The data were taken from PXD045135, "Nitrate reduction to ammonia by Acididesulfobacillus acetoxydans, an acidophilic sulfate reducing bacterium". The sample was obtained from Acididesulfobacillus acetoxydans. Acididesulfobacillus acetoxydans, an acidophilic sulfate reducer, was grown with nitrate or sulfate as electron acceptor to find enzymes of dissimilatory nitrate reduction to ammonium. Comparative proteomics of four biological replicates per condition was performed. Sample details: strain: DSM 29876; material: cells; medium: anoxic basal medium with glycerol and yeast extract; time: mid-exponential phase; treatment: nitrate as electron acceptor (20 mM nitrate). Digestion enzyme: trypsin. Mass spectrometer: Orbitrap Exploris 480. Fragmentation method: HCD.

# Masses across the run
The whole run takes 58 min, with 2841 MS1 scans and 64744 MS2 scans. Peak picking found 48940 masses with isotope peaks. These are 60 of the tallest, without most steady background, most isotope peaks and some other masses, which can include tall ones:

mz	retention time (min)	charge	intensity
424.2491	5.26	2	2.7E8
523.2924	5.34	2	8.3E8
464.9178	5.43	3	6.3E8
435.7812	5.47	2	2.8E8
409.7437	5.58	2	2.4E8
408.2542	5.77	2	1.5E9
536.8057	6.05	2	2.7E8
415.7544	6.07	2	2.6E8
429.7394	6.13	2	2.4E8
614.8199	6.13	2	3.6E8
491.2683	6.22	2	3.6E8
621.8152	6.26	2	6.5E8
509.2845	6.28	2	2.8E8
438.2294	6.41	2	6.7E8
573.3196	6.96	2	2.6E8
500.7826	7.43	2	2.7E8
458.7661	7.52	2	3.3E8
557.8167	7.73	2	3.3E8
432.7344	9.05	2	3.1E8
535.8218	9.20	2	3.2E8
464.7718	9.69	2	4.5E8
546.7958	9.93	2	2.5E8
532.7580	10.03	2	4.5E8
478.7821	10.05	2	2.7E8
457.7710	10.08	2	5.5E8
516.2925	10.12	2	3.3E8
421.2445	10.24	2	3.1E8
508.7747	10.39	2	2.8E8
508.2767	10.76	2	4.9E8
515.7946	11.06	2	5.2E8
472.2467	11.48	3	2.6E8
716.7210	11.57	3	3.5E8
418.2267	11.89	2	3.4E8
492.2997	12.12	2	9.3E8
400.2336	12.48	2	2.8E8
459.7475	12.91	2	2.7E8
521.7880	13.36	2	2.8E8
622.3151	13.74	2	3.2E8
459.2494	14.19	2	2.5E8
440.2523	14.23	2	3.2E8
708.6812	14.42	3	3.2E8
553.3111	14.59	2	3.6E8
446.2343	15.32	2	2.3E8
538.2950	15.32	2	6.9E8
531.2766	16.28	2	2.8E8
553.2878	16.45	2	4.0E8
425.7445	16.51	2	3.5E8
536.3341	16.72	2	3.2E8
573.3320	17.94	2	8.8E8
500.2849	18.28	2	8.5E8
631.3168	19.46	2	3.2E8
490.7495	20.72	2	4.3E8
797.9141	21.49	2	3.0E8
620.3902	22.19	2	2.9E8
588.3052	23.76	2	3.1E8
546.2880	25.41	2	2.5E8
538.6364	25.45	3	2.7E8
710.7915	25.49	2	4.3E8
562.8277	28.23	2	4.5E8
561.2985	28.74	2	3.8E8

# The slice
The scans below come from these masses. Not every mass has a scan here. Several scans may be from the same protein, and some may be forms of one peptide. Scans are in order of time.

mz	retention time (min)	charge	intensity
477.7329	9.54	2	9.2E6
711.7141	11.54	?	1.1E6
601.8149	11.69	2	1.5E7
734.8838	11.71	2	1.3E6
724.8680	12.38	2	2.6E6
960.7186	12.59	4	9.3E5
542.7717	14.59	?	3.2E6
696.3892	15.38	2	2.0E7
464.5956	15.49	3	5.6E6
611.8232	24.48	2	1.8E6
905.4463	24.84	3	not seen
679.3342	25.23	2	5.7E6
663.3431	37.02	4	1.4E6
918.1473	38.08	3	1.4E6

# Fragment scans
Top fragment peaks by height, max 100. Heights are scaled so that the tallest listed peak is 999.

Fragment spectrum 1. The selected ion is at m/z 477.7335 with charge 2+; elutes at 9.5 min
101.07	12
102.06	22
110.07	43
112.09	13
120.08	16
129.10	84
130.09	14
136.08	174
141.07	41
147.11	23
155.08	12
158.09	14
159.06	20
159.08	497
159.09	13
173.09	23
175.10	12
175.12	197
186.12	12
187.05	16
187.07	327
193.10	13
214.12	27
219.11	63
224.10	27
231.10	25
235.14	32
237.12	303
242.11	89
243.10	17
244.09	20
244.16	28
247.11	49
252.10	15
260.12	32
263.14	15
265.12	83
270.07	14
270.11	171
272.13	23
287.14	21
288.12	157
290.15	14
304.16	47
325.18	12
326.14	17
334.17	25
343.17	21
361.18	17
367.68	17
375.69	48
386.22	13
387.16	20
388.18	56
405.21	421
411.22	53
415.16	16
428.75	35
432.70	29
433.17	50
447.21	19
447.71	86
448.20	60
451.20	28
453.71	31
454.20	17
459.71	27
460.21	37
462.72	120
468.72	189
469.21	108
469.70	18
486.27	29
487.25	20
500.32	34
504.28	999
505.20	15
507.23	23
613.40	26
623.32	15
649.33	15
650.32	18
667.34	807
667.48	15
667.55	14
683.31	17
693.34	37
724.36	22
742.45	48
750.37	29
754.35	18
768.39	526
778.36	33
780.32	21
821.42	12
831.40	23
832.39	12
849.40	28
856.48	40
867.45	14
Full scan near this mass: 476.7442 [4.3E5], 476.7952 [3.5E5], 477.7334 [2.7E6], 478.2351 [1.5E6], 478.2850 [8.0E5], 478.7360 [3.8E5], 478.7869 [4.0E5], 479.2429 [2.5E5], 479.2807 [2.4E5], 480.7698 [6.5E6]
Fragment annotation: y1 +R = 175.12, y2 +E = 304.16, y3 +T = 405.21, y4 +V = 504.28, y5 +Y = 667.34, y5++ = 334.17, y6 +T = 768.39, b2 +DA = 187.07, b3 +T = 288.12, y1-NH3 = 158.09, y2-NH3 = 287.14, y3-NH3 = 388.18, y4-H2O = 486.27, y4-NH3 = 487.25, y5-H2O = 649.33, y5-NH3 = 650.32, y6-H2O++ = 375.69, y7-H2O = 821.42, y7-H2O++ = 411.22, b3-H2O = 270.11, b4-H2O = 433.17, a2 = 159.08, a3 = 260.12, int AT-H2O = 155.08, int AT = 173.09, int TE = 231.10, int YV-CO = 235.14, int TY-CO = 237.12, int TY-H2O = 247.11, int YV = 263.14, int TY = 265.12, E immonium = 102.06, R-NH3 immonium = 112.09, Y immonium = 136.08
Putative IDs:
  DATYVTER (almost certain, 99%)
Source protein: Ferredoxin hydrogenase (DEACI_0833, A0A8S0WWC6)

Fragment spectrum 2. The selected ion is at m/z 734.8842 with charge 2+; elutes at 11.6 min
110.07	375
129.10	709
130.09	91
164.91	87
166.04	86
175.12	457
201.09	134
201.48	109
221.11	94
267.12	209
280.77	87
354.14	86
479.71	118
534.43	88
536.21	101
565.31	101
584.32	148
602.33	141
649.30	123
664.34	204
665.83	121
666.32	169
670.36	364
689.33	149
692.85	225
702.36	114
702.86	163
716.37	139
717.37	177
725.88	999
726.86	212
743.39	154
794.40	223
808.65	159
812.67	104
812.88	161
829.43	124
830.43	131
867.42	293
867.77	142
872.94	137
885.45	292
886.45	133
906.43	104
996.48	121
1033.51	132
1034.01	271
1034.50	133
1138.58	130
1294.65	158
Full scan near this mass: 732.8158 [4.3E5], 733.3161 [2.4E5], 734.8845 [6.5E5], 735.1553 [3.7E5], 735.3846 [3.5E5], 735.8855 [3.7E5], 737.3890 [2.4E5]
Fragment annotation: y1 +R = 175.12, y5 = 602.33, y8 +GPE = 885.45, y13++ = 670.36, b2 +EA = 201.09, b6 = 584.32, b9 +GPE = 867.42, b10 +E = 996.48, b13 +NAL = 1294.65, y11-NH3 = 1138.58, parent-H2O++ = 725.88
Putative IDs:
  EALGGRGPEENALR (highly likely, 90%)
Source protein: Transcriptional regulator CtsR (DEACI_0689, A0A8S0X3F1)

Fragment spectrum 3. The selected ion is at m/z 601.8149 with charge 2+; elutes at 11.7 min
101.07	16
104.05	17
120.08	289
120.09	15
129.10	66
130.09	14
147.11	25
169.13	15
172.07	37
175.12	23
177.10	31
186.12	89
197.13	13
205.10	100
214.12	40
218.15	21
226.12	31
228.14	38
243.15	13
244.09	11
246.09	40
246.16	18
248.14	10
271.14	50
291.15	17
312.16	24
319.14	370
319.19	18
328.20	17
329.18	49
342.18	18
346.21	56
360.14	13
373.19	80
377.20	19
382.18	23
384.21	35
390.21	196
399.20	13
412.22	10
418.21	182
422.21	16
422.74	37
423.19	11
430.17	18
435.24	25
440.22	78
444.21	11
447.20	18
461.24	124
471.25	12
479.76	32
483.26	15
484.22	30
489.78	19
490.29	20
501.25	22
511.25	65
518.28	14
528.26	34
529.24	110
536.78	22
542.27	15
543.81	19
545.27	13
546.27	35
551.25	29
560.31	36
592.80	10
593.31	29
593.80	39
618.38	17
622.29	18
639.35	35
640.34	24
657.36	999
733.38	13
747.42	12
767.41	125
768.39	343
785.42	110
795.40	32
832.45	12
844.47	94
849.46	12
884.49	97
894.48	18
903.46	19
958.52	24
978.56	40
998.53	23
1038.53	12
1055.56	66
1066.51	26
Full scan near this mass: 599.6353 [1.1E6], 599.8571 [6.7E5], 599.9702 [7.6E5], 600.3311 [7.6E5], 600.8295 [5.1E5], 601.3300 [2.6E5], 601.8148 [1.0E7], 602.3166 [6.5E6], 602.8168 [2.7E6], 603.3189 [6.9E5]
Fragment annotation: y1 +K = 147.11, y2 +A = 218.15, y3 +Q = 346.21, y4 +D = 461.24, y5 +V = 560.31, y6 +P = 657.36, y6++ = 329.18, y7 +Q = 785.42, y8 +V = 884.49, y9 +N = 998.53, y10 +G = 1055.56, b2 +FG = 205.10, b3 +N = 319.14, b4 +V = 418.21, b5 +Q = 546.27, y1-H2O = 129.10, y1-NH3 = 130.09, y3-H2O = 328.20, y4-NH3 = 444.21, y6-H2O = 639.35, y7-H2O = 767.41, y7-NH3 = 768.39, y7-H2O++ = 384.21, y10-NH3 = 1038.53, b5-H2O = 528.26, b5-NH3 = 529.24, a2 = 177.10, a3 = 291.15, a4 = 390.21, a5 = 518.28, parent-NH3++ = 593.31, int PV-CO = 169.13, int GN = 172.07, int NV-CO = 186.12, int PV = 197.13, int NV = 214.12, int QP = 226.12, int VQ = 228.14, int DQ = 244.09, int GNV = 271.14, int PVD = 312.16, int NVQ = 342.18, int GNVQ = 399.20, int QPVD = 440.22, int PVDQA = 511.25, Q immonium = 101.07, F immonium = 120.08
Putative IDs:
  FGNVQPVDQAK (almost certain, 99%)
Source protein: Ferredoxin hydrogenase (DEACI_0833, A0A8S0WWC6)

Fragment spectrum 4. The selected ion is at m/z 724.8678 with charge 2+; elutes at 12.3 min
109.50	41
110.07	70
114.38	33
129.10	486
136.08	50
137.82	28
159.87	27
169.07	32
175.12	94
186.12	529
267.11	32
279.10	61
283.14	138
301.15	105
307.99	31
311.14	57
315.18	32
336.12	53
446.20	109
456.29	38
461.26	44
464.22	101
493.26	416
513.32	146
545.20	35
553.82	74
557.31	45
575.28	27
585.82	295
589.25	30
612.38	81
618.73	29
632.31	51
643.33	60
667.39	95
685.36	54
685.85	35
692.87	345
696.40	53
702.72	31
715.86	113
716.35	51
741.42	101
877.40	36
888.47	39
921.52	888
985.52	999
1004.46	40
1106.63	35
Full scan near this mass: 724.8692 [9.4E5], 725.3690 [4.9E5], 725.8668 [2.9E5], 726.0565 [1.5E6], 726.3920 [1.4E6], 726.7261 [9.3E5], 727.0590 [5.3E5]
Fragment annotation: y1 +R = 175.12, y4 +PLA = 456.29, y5 +G = 513.32, y6 +V = 612.38, y7 +E = 741.42, y8 +M[Oxidation] = 888.47, y9 +P = 985.52, y9++ = 493.26, y10++ +K = 557.31, y11++ +G = 585.82, y12++ +D = 643.33, b2 +YD = 279.10, b3 +G = 336.12, b4 +K = 464.22, y9-CH4SO = 921.52, y9-CH4SO++ = 461.26, y11-CH4SO = 1106.63, y11-CH4SO++ = 553.82, b4-H2O = 446.20, parent-CH4SO++ = 692.87, parent-H2O++ = 715.86, parent-NH3++ = 716.35, int GK = 186.12, int DGK = 301.15, Y immonium = 136.08
Putative IDs:
  YDGKPM[Oxidation]EVGPLAR (almost certain, 99%)
Source protein: Ferredoxin hydrogenase (DEACI_0833, A0A8S0WWC6)

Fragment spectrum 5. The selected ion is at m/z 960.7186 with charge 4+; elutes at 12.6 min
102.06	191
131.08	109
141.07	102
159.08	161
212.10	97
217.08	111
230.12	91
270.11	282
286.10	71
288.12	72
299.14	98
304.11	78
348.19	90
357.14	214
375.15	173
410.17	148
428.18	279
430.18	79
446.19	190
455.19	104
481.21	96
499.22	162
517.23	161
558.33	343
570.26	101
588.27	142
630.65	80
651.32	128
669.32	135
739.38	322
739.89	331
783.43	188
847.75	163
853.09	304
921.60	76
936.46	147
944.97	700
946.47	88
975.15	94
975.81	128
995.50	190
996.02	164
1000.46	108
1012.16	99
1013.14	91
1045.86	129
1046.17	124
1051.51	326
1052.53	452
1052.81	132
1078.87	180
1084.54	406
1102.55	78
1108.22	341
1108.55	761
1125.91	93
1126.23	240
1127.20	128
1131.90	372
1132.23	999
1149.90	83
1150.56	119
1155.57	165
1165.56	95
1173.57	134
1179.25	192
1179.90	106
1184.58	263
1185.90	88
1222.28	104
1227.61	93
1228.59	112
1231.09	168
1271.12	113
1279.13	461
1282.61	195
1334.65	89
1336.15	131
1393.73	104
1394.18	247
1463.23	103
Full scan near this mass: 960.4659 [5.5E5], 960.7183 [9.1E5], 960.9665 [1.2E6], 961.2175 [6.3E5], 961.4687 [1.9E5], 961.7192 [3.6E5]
Fragment annotation: y3 +NSK = 348.19, y5 +PL = 558.33, y7 +PQ = 783.43, y11 = 1184.58, y13++ +HR = 739.38, y17++ = 944.97, y18++ +T = 995.50, y21++ +QDL = 1173.57, y23++ +PN = 1279.13, y23+++ = 853.09, y26+++ +HTQ = 975.15, y28+++ +TQ = 1051.51, y29+++ +V = 1084.54, y30+++ +A = 1108.22, y31+++ +A = 1131.90, y32+++ +A = 1155.57, y34+++ +ES = 1227.61, b2 +AS = 159.08, b3 +E = 288.12, b4 +S = 375.15, b5 +A = 446.19, b6 +A = 517.23, b7 +A = 588.27, b13 = 1282.61, y10-H2O = 1052.53, y17-NH3++ = 936.46, y24-NH3++ = 1334.65, b2-H2O = 141.07, b3-H2O = 270.11, b4-H2O = 357.14, b5-H2O = 428.18, b6-H2O = 499.22, b7-H2O = 570.26, b8-H2O = 669.32, a2 = 131.08, int PN = 212.10, int SE = 217.08, int TQ = 230.12, int SES = 304.11, int PNQD = 455.19, E immonium = 102.06, y13++ M+1 = 739.89, y30+++ M+1 = 1108.55, y31+++ M+1 = 1132.23
Putative IDs:
  ASESAAAVTQHTQPNQDLTPAQDHRNEGTPQPLNSK with an M+1 precursor (about even, 60%)
  ASESAAAVTQHTQPN[Deamidated]QDLTPAQDHRNEGTPQPLNSK (less likely, 15%)
  ASESAAAVTQHTQ[Deamidated]PNQDLTPAQDHRNEGTPQPLNSK (less likely, 5%)
Source protein: GDSL-like Lipase/Acylhydrolase family (DEACI_2095, A0A8S0VYL0), if the peptide is right

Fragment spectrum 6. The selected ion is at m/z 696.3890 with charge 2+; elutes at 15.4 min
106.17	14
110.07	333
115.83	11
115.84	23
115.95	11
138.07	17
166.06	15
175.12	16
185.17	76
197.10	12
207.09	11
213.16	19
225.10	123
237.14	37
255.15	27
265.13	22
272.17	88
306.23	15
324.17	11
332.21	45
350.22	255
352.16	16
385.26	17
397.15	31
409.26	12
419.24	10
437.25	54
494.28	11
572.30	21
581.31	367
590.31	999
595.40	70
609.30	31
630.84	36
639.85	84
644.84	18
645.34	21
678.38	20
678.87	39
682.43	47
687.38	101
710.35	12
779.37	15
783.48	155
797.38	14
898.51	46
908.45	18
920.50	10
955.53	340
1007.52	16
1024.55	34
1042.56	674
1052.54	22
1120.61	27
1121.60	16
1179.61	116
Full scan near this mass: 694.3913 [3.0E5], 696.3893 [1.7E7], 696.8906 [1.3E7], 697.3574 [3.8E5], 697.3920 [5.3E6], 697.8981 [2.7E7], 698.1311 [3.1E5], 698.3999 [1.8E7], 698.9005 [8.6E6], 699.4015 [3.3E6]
Fragment annotation: y1 +R = 175.12, y2 +P = 272.17, y3 +L = 385.26, y5 +PL = 595.40, y6 +S = 682.43, y7 +T = 783.48, y8 +D = 898.51, y9 +G = 955.53, y10 +S = 1042.56, y11 +H = 1179.61, y11++ = 590.31, y12++ +V = 639.85, b2 +LV = 213.16, b3 +H = 350.22, b4 +S = 437.25, b5 +G = 494.28, b6 +D = 609.30, b7 +T = 710.35, b8 +S = 797.38, b10 +PL = 1007.52, b11 +L = 1120.61, y2-NH3 = 255.15, y10-H2O = 1024.55, y11-H2O++ = 581.31, y12-H2O++ = 630.84, b3-H2O = 332.21, b4-H2O = 419.24, b8-H2O = 779.37, a2 = 185.17, a4 = 409.26, parent-H2O++ = 687.38, int HS-CO = 197.10, int HS-H2O = 207.09, int HS = 225.10, int VH = 237.14, int VHS = 324.17, int HSGD = 397.15, H immonium = 110.07
Putative IDs:
  LVHSGDTSPLLPR (almost certain, 99%)
Source protein: Ferredoxin hydrogenase (DEACI_0833, A0A8S0WWC6)

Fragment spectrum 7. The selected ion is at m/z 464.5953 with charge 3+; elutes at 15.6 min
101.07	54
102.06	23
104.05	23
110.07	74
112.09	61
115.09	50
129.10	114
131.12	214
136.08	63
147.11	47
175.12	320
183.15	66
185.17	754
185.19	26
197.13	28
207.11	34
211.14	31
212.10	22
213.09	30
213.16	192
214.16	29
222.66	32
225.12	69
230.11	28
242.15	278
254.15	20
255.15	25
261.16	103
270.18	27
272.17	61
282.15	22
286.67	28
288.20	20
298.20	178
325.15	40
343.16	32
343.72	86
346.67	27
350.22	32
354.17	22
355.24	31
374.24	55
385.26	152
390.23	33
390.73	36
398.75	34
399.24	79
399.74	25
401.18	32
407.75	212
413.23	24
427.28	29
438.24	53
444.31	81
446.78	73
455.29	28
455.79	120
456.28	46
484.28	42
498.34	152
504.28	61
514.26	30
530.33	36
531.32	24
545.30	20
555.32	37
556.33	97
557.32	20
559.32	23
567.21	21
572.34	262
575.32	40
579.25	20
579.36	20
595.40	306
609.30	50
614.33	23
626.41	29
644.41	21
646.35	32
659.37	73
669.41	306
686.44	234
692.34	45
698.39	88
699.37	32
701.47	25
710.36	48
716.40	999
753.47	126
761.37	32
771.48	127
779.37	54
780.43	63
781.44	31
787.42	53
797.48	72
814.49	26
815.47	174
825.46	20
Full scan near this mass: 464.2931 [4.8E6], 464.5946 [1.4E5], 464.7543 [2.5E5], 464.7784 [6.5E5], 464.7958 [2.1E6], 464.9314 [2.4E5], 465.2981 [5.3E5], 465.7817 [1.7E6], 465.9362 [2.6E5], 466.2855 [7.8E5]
Same neutral mass as scan 6, in a different charge state and at about the same time. Recurring here: that scan's b2, b3, b6, b7, y1, y2, y3 and y5.
Fragment annotation: y1 +R = 175.12, y2 +P = 272.17, y3 +L = 385.26, y4 +L = 498.34, y5 +P = 595.40, y5++ = 298.20, b2 +LV = 213.16, b3 +H = 350.22, b6 +SGD = 609.30, b7 +T = 710.36, y2-NH3 = 255.15, b7-H2O = 692.34, b7-H2O++ = 346.67, b8-H2O = 779.37, a2 = 185.17, H immonium = 110.07, R-NH3 immonium = 112.09
Putative IDs:
  LVHSGDTSPLLPR (almost certain, 99%)
Source protein: Ferredoxin hydrogenase (DEACI_0833, A0A8S0WWC6)

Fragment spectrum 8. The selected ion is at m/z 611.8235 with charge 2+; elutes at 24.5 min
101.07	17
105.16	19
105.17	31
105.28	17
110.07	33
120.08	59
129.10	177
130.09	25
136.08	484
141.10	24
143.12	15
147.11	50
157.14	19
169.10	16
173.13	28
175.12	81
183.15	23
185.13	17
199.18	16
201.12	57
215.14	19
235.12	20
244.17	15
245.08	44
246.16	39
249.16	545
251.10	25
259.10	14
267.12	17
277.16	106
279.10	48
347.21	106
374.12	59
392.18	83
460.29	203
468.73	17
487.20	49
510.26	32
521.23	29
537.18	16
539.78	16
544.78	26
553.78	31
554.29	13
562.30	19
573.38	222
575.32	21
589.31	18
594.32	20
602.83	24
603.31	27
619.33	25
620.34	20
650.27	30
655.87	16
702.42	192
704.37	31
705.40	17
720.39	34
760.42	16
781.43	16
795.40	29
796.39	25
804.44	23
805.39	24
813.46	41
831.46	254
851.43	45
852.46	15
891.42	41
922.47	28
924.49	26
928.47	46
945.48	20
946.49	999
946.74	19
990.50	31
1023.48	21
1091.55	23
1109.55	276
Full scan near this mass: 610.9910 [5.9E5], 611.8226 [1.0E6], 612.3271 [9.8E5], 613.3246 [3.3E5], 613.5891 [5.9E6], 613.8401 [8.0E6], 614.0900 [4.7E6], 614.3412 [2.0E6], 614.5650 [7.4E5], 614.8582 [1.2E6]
Fragment annotation: y1 +R = 175.12, y2 +A = 246.16, y3 +T = 347.21, y4 +L = 460.29, y5 +I = 573.38, y6 +E = 702.42, y7 +E = 831.46, y8 +D = 946.49, y9 +Y = 1109.55, b2 +LY = 277.16, b3 +D = 392.18, b4 +E = 521.23, b5 +E = 650.27, y7-H2O = 813.46, y8-H2O = 928.47, y9-H2O = 1091.55, a2 = 249.16, parent-NH3++ = 603.31, int LT = 215.14, int DE = 245.08, int YD-CO = 251.10, int EE = 259.10, int YD = 279.10, int DEE = 374.12, int DEEI = 487.20, int YDEE = 537.18, Y immonium = 136.08
Putative IDs:
  LYDEEILTAR (almost certain, 99%)
Source protein: Transcriptional regulator CtsR (DEACI_0689, A0A8S0X3F1)

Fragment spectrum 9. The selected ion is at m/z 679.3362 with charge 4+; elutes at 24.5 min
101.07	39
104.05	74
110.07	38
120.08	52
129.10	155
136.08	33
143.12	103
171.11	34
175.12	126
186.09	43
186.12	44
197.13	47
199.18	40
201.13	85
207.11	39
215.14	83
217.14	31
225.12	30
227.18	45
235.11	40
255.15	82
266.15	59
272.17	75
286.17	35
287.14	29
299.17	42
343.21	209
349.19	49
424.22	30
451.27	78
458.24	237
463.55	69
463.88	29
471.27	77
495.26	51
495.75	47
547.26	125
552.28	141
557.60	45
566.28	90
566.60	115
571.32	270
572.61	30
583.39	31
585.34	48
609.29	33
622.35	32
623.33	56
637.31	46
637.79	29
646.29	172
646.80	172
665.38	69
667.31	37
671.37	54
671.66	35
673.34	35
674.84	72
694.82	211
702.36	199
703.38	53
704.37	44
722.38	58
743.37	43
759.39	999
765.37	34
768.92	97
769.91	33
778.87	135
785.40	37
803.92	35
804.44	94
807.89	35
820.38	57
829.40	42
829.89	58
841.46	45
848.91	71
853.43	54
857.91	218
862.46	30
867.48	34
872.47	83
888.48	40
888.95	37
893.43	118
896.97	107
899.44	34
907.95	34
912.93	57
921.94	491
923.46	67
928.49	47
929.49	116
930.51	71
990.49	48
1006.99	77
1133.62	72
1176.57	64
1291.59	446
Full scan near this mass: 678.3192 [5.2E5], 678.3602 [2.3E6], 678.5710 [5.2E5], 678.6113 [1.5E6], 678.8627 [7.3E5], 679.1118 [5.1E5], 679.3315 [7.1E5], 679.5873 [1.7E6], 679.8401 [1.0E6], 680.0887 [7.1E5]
Fragment annotation: y1 +R = 175.12, y2 +P = 272.17, y3 +A = 343.21, y4 +D = 458.24, y5 +I = 571.32, y5++ = 286.17, y6 +M = 702.36, y7 +G = 759.39, y8 +I = 872.47, y9 +G = 929.49, b3++ +TRI = 186.12, b5 +HD = 623.33, b7 +TE = 853.43, b8 +H = 990.49, b8++ = 495.75, b9 +W = 1176.57, b10 +D = 1291.59, b10++ = 646.29, b11++ +P = 694.82, b11+++ = 463.55, b13++ +PA = 778.87, b14++ +T = 829.40, b15++ +G = 857.91, b16++ +A = 893.43, b17++ +G = 921.94, b19++ +IG = 1006.99, b19+++ = 671.66, y2-NH3 = 255.15, y15-H2O++ = 703.38, b10-NH3++ = 637.79, b14-H2O++ = 820.38, b15-H2O++ = 848.91, b17-H2O++ = 912.93, parent-H2O++++ = 674.84, int GI-CO = 143.12, int GI = 171.11, int GAG = 186.09, int PPA = 266.15, int TGAG = 287.14, int GAGI = 299.17, int PPATG = 424.22, int PPATGA = 495.26, M immonium = 104.05, H immonium = 110.07, b10++ M+1 = 646.80
Putative IDs:
  TRIHDTEHWDPPATGAGIGMIDAPR (almost certain, 99%)
Source protein: Ferredoxin hydrogenase (DEACI_0833, A0A8S0WWC6)

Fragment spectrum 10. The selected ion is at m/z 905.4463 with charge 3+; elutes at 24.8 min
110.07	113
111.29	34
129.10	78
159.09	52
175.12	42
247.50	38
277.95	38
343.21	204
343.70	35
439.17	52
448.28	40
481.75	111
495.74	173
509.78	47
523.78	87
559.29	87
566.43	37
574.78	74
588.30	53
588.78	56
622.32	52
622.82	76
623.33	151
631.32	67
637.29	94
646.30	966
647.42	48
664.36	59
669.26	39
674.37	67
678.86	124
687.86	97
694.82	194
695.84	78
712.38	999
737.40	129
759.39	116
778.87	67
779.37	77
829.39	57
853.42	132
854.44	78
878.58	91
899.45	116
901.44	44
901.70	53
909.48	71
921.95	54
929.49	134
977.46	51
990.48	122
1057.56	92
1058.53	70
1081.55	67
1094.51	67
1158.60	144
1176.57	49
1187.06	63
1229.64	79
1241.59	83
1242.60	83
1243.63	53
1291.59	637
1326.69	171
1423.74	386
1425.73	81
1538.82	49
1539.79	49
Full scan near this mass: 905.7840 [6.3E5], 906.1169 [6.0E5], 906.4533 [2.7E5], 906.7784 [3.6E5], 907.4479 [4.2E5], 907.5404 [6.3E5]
Same neutral mass as scan 9, at another charge and at about the same time. Recurring here: scan 9's b10++, b11++, b13++, b14++, y1, y3, y7 and y9.
Fragment annotation: y1 +R = 175.12, y3 +AP = 343.21, y7 = 759.39, y9 +GI = 929.49, y11 +GA = 1057.56, y12 +T = 1158.60, y13 +A = 1229.64, y14 +P = 1326.69, y15 +P = 1423.74, y15++ = 712.38, b5 = 623.33, b7 +TE = 853.42, b8 +H = 990.48, b8++ = 495.74, b9 +W = 1176.57, b9++ = 588.78, b10 +D = 1291.59, b10++ = 646.30, b11++ +P = 694.82, b13++ +PA = 778.87, b14++ +T = 829.39, b10-H2O++ = 637.29, parent-H2O+++ = 899.45, H immonium = 110.07, W immonium = 159.09, b13++ M+1 = 779.37
Putative IDs:
  TRIHDTEHWDPPATGAGIGMIDAPR (almost certain, 99%)
Source protein: Ferredoxin hydrogenase (DEACI_0833, A0A8S0WWC6)

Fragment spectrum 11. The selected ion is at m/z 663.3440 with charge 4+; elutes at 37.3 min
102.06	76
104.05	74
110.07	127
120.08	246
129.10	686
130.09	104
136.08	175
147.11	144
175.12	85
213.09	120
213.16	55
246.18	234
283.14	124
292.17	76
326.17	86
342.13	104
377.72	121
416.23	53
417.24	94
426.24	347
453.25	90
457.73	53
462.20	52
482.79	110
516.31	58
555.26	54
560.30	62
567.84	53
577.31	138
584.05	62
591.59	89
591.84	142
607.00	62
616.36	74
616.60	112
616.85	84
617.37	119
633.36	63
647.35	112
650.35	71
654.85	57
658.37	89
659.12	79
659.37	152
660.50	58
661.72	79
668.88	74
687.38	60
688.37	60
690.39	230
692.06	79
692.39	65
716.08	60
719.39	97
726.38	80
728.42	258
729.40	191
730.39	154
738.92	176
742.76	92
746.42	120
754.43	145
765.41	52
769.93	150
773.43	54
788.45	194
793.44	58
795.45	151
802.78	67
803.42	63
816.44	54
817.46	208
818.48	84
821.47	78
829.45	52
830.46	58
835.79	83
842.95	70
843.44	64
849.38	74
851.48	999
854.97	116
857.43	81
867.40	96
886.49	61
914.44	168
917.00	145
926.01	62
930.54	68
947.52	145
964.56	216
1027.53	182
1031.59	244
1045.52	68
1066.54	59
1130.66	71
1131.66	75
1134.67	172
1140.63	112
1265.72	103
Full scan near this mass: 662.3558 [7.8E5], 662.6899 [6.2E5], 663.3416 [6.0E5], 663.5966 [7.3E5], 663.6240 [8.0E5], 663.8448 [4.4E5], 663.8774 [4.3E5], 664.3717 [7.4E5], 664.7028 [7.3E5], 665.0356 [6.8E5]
Fragment annotation: y1 +K = 147.11, y5 = 647.35, y6 +V = 746.42, y7 +A = 817.46, y8 +L = 930.54, y9 +T = 1031.59, y10 +V = 1130.66, y13++ +PDL = 728.42, y15++ +ND = 842.95, b2 +YK = 292.17, b7 = 867.40, y1-H2O = 129.10, y1-NH3 = 130.09, y6-NH3 = 729.40, b7-H2O = 849.38, int PDL = 326.17, int PDE = 342.13, E immonium = 102.06, H immonium = 110.07, F immonium = 120.08, Y immonium = 136.08
Putative IDs:
  YKPDEFSVNDPDLVTLAVSHYIK (almost certain, 99%)
Source protein: Ferredoxin hydrogenase (DEACI_0833, A0A8S0WWC6)
Likely co-fragmented peptide: STVHKDVTERLPLINEKLAMEVK (4+, m/z 663.38): y2 = 246.18, y5 = 577.31, y6 = 690.39, y7 = 818.48, y8 = 947.52

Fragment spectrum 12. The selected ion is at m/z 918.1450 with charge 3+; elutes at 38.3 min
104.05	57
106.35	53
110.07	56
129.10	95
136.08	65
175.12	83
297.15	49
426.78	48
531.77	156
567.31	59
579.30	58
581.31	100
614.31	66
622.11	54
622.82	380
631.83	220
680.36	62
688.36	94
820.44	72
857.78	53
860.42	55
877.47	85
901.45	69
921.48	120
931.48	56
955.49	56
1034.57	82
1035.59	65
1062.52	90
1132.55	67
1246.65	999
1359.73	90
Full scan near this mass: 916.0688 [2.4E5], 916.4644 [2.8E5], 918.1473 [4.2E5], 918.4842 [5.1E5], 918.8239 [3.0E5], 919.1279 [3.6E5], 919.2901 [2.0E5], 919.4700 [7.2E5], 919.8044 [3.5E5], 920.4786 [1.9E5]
Fragment annotation: y1 +R = 175.12, y4 +EQF = 579.30, y6 +QI = 820.44, y7 +T = 921.48, y8 +I = 1034.57, y10 +PD = 1246.65, y11 +L = 1359.73, y11++ = 680.36, b8 = 877.47, b11 +AGG = 1062.52, b11++ = 531.77, b12++ +V = 581.31, b13++ +T = 631.83, y9-NH3 = 1132.55, b8-NH3 = 860.42, b9-NH3 = 931.48, b13-H2O++ = 622.82, b14-H2O++ = 688.36, M immonium = 104.05, H immonium = 110.07
Putative IDs:
  QPHQSSIVAGGVTMLPDITQIEQFR (highly likely, 90%)
Source protein: Ferredoxin hydrogenase (DEACI_0833, A0A8S0WWC6)

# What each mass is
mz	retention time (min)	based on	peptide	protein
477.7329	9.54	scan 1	DATYVTER	Ferredoxin hydrogenase (A0A8S0WWC6)
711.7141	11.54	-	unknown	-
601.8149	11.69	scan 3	FGNVQPVDQAK	Ferredoxin hydrogenase (A0A8S0WWC6)
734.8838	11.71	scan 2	EALGGRGPEENALR	Transcriptional regulator CtsR (A0A8S0X3F1)
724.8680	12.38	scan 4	YDGKPM[Oxidation]EVGPLAR	Ferredoxin hydrogenase (A0A8S0WWC6)
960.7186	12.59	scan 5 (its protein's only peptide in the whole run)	ASESAAAVTQHTQPNQDLTPAQDHRNEGTPQPLNSK with an M+1 precursor (uncertain)	GDSL-like Lipase/Acylhydrolase family (A0A8S0VYL0), if the peptide is right (rests on one peptide)
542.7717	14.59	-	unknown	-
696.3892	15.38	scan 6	LVHSGDTSPLLPR	Ferredoxin hydrogenase (A0A8S0WWC6)
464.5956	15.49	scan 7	LVHSGDTSPLLPR	Ferredoxin hydrogenase (A0A8S0WWC6)
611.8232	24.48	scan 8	LYDEEILTAR	Transcriptional regulator CtsR (A0A8S0X3F1)
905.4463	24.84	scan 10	TRIHDTEHWDPPATGAGIGMIDAPR	Ferredoxin hydrogenase (A0A8S0WWC6)
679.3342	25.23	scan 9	TRIHDTEHWDPPATGAGIGMIDAPR	Ferredoxin hydrogenase (A0A8S0WWC6)
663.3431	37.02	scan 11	YKPDEFSVNDPDLVTLAVSHYIK	Ferredoxin hydrogenase (A0A8S0WWC6)
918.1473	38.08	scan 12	QPHQSSIVAGGVTMLPDITQIEQFR	Ferredoxin hydrogenase (A0A8S0WWC6)

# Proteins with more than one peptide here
- Scans 1, 3, 4, 6, 7, 9, 10, 11 and 12: 7 peptides of Ferredoxin hydrogenase (DEACI_0833, A0A8S0WWC6). These scans cover residues 52-59, 142-177, 196-220, 287-297, 339-351 and 407-431 of its 519 residues.
- Scans 2 and 8: 2 peptides of Transcriptional regulator CtsR (DEACI_0689, A0A8S0X3F1). These scans cover residues 105-114 and 126-139 of its 156 residues.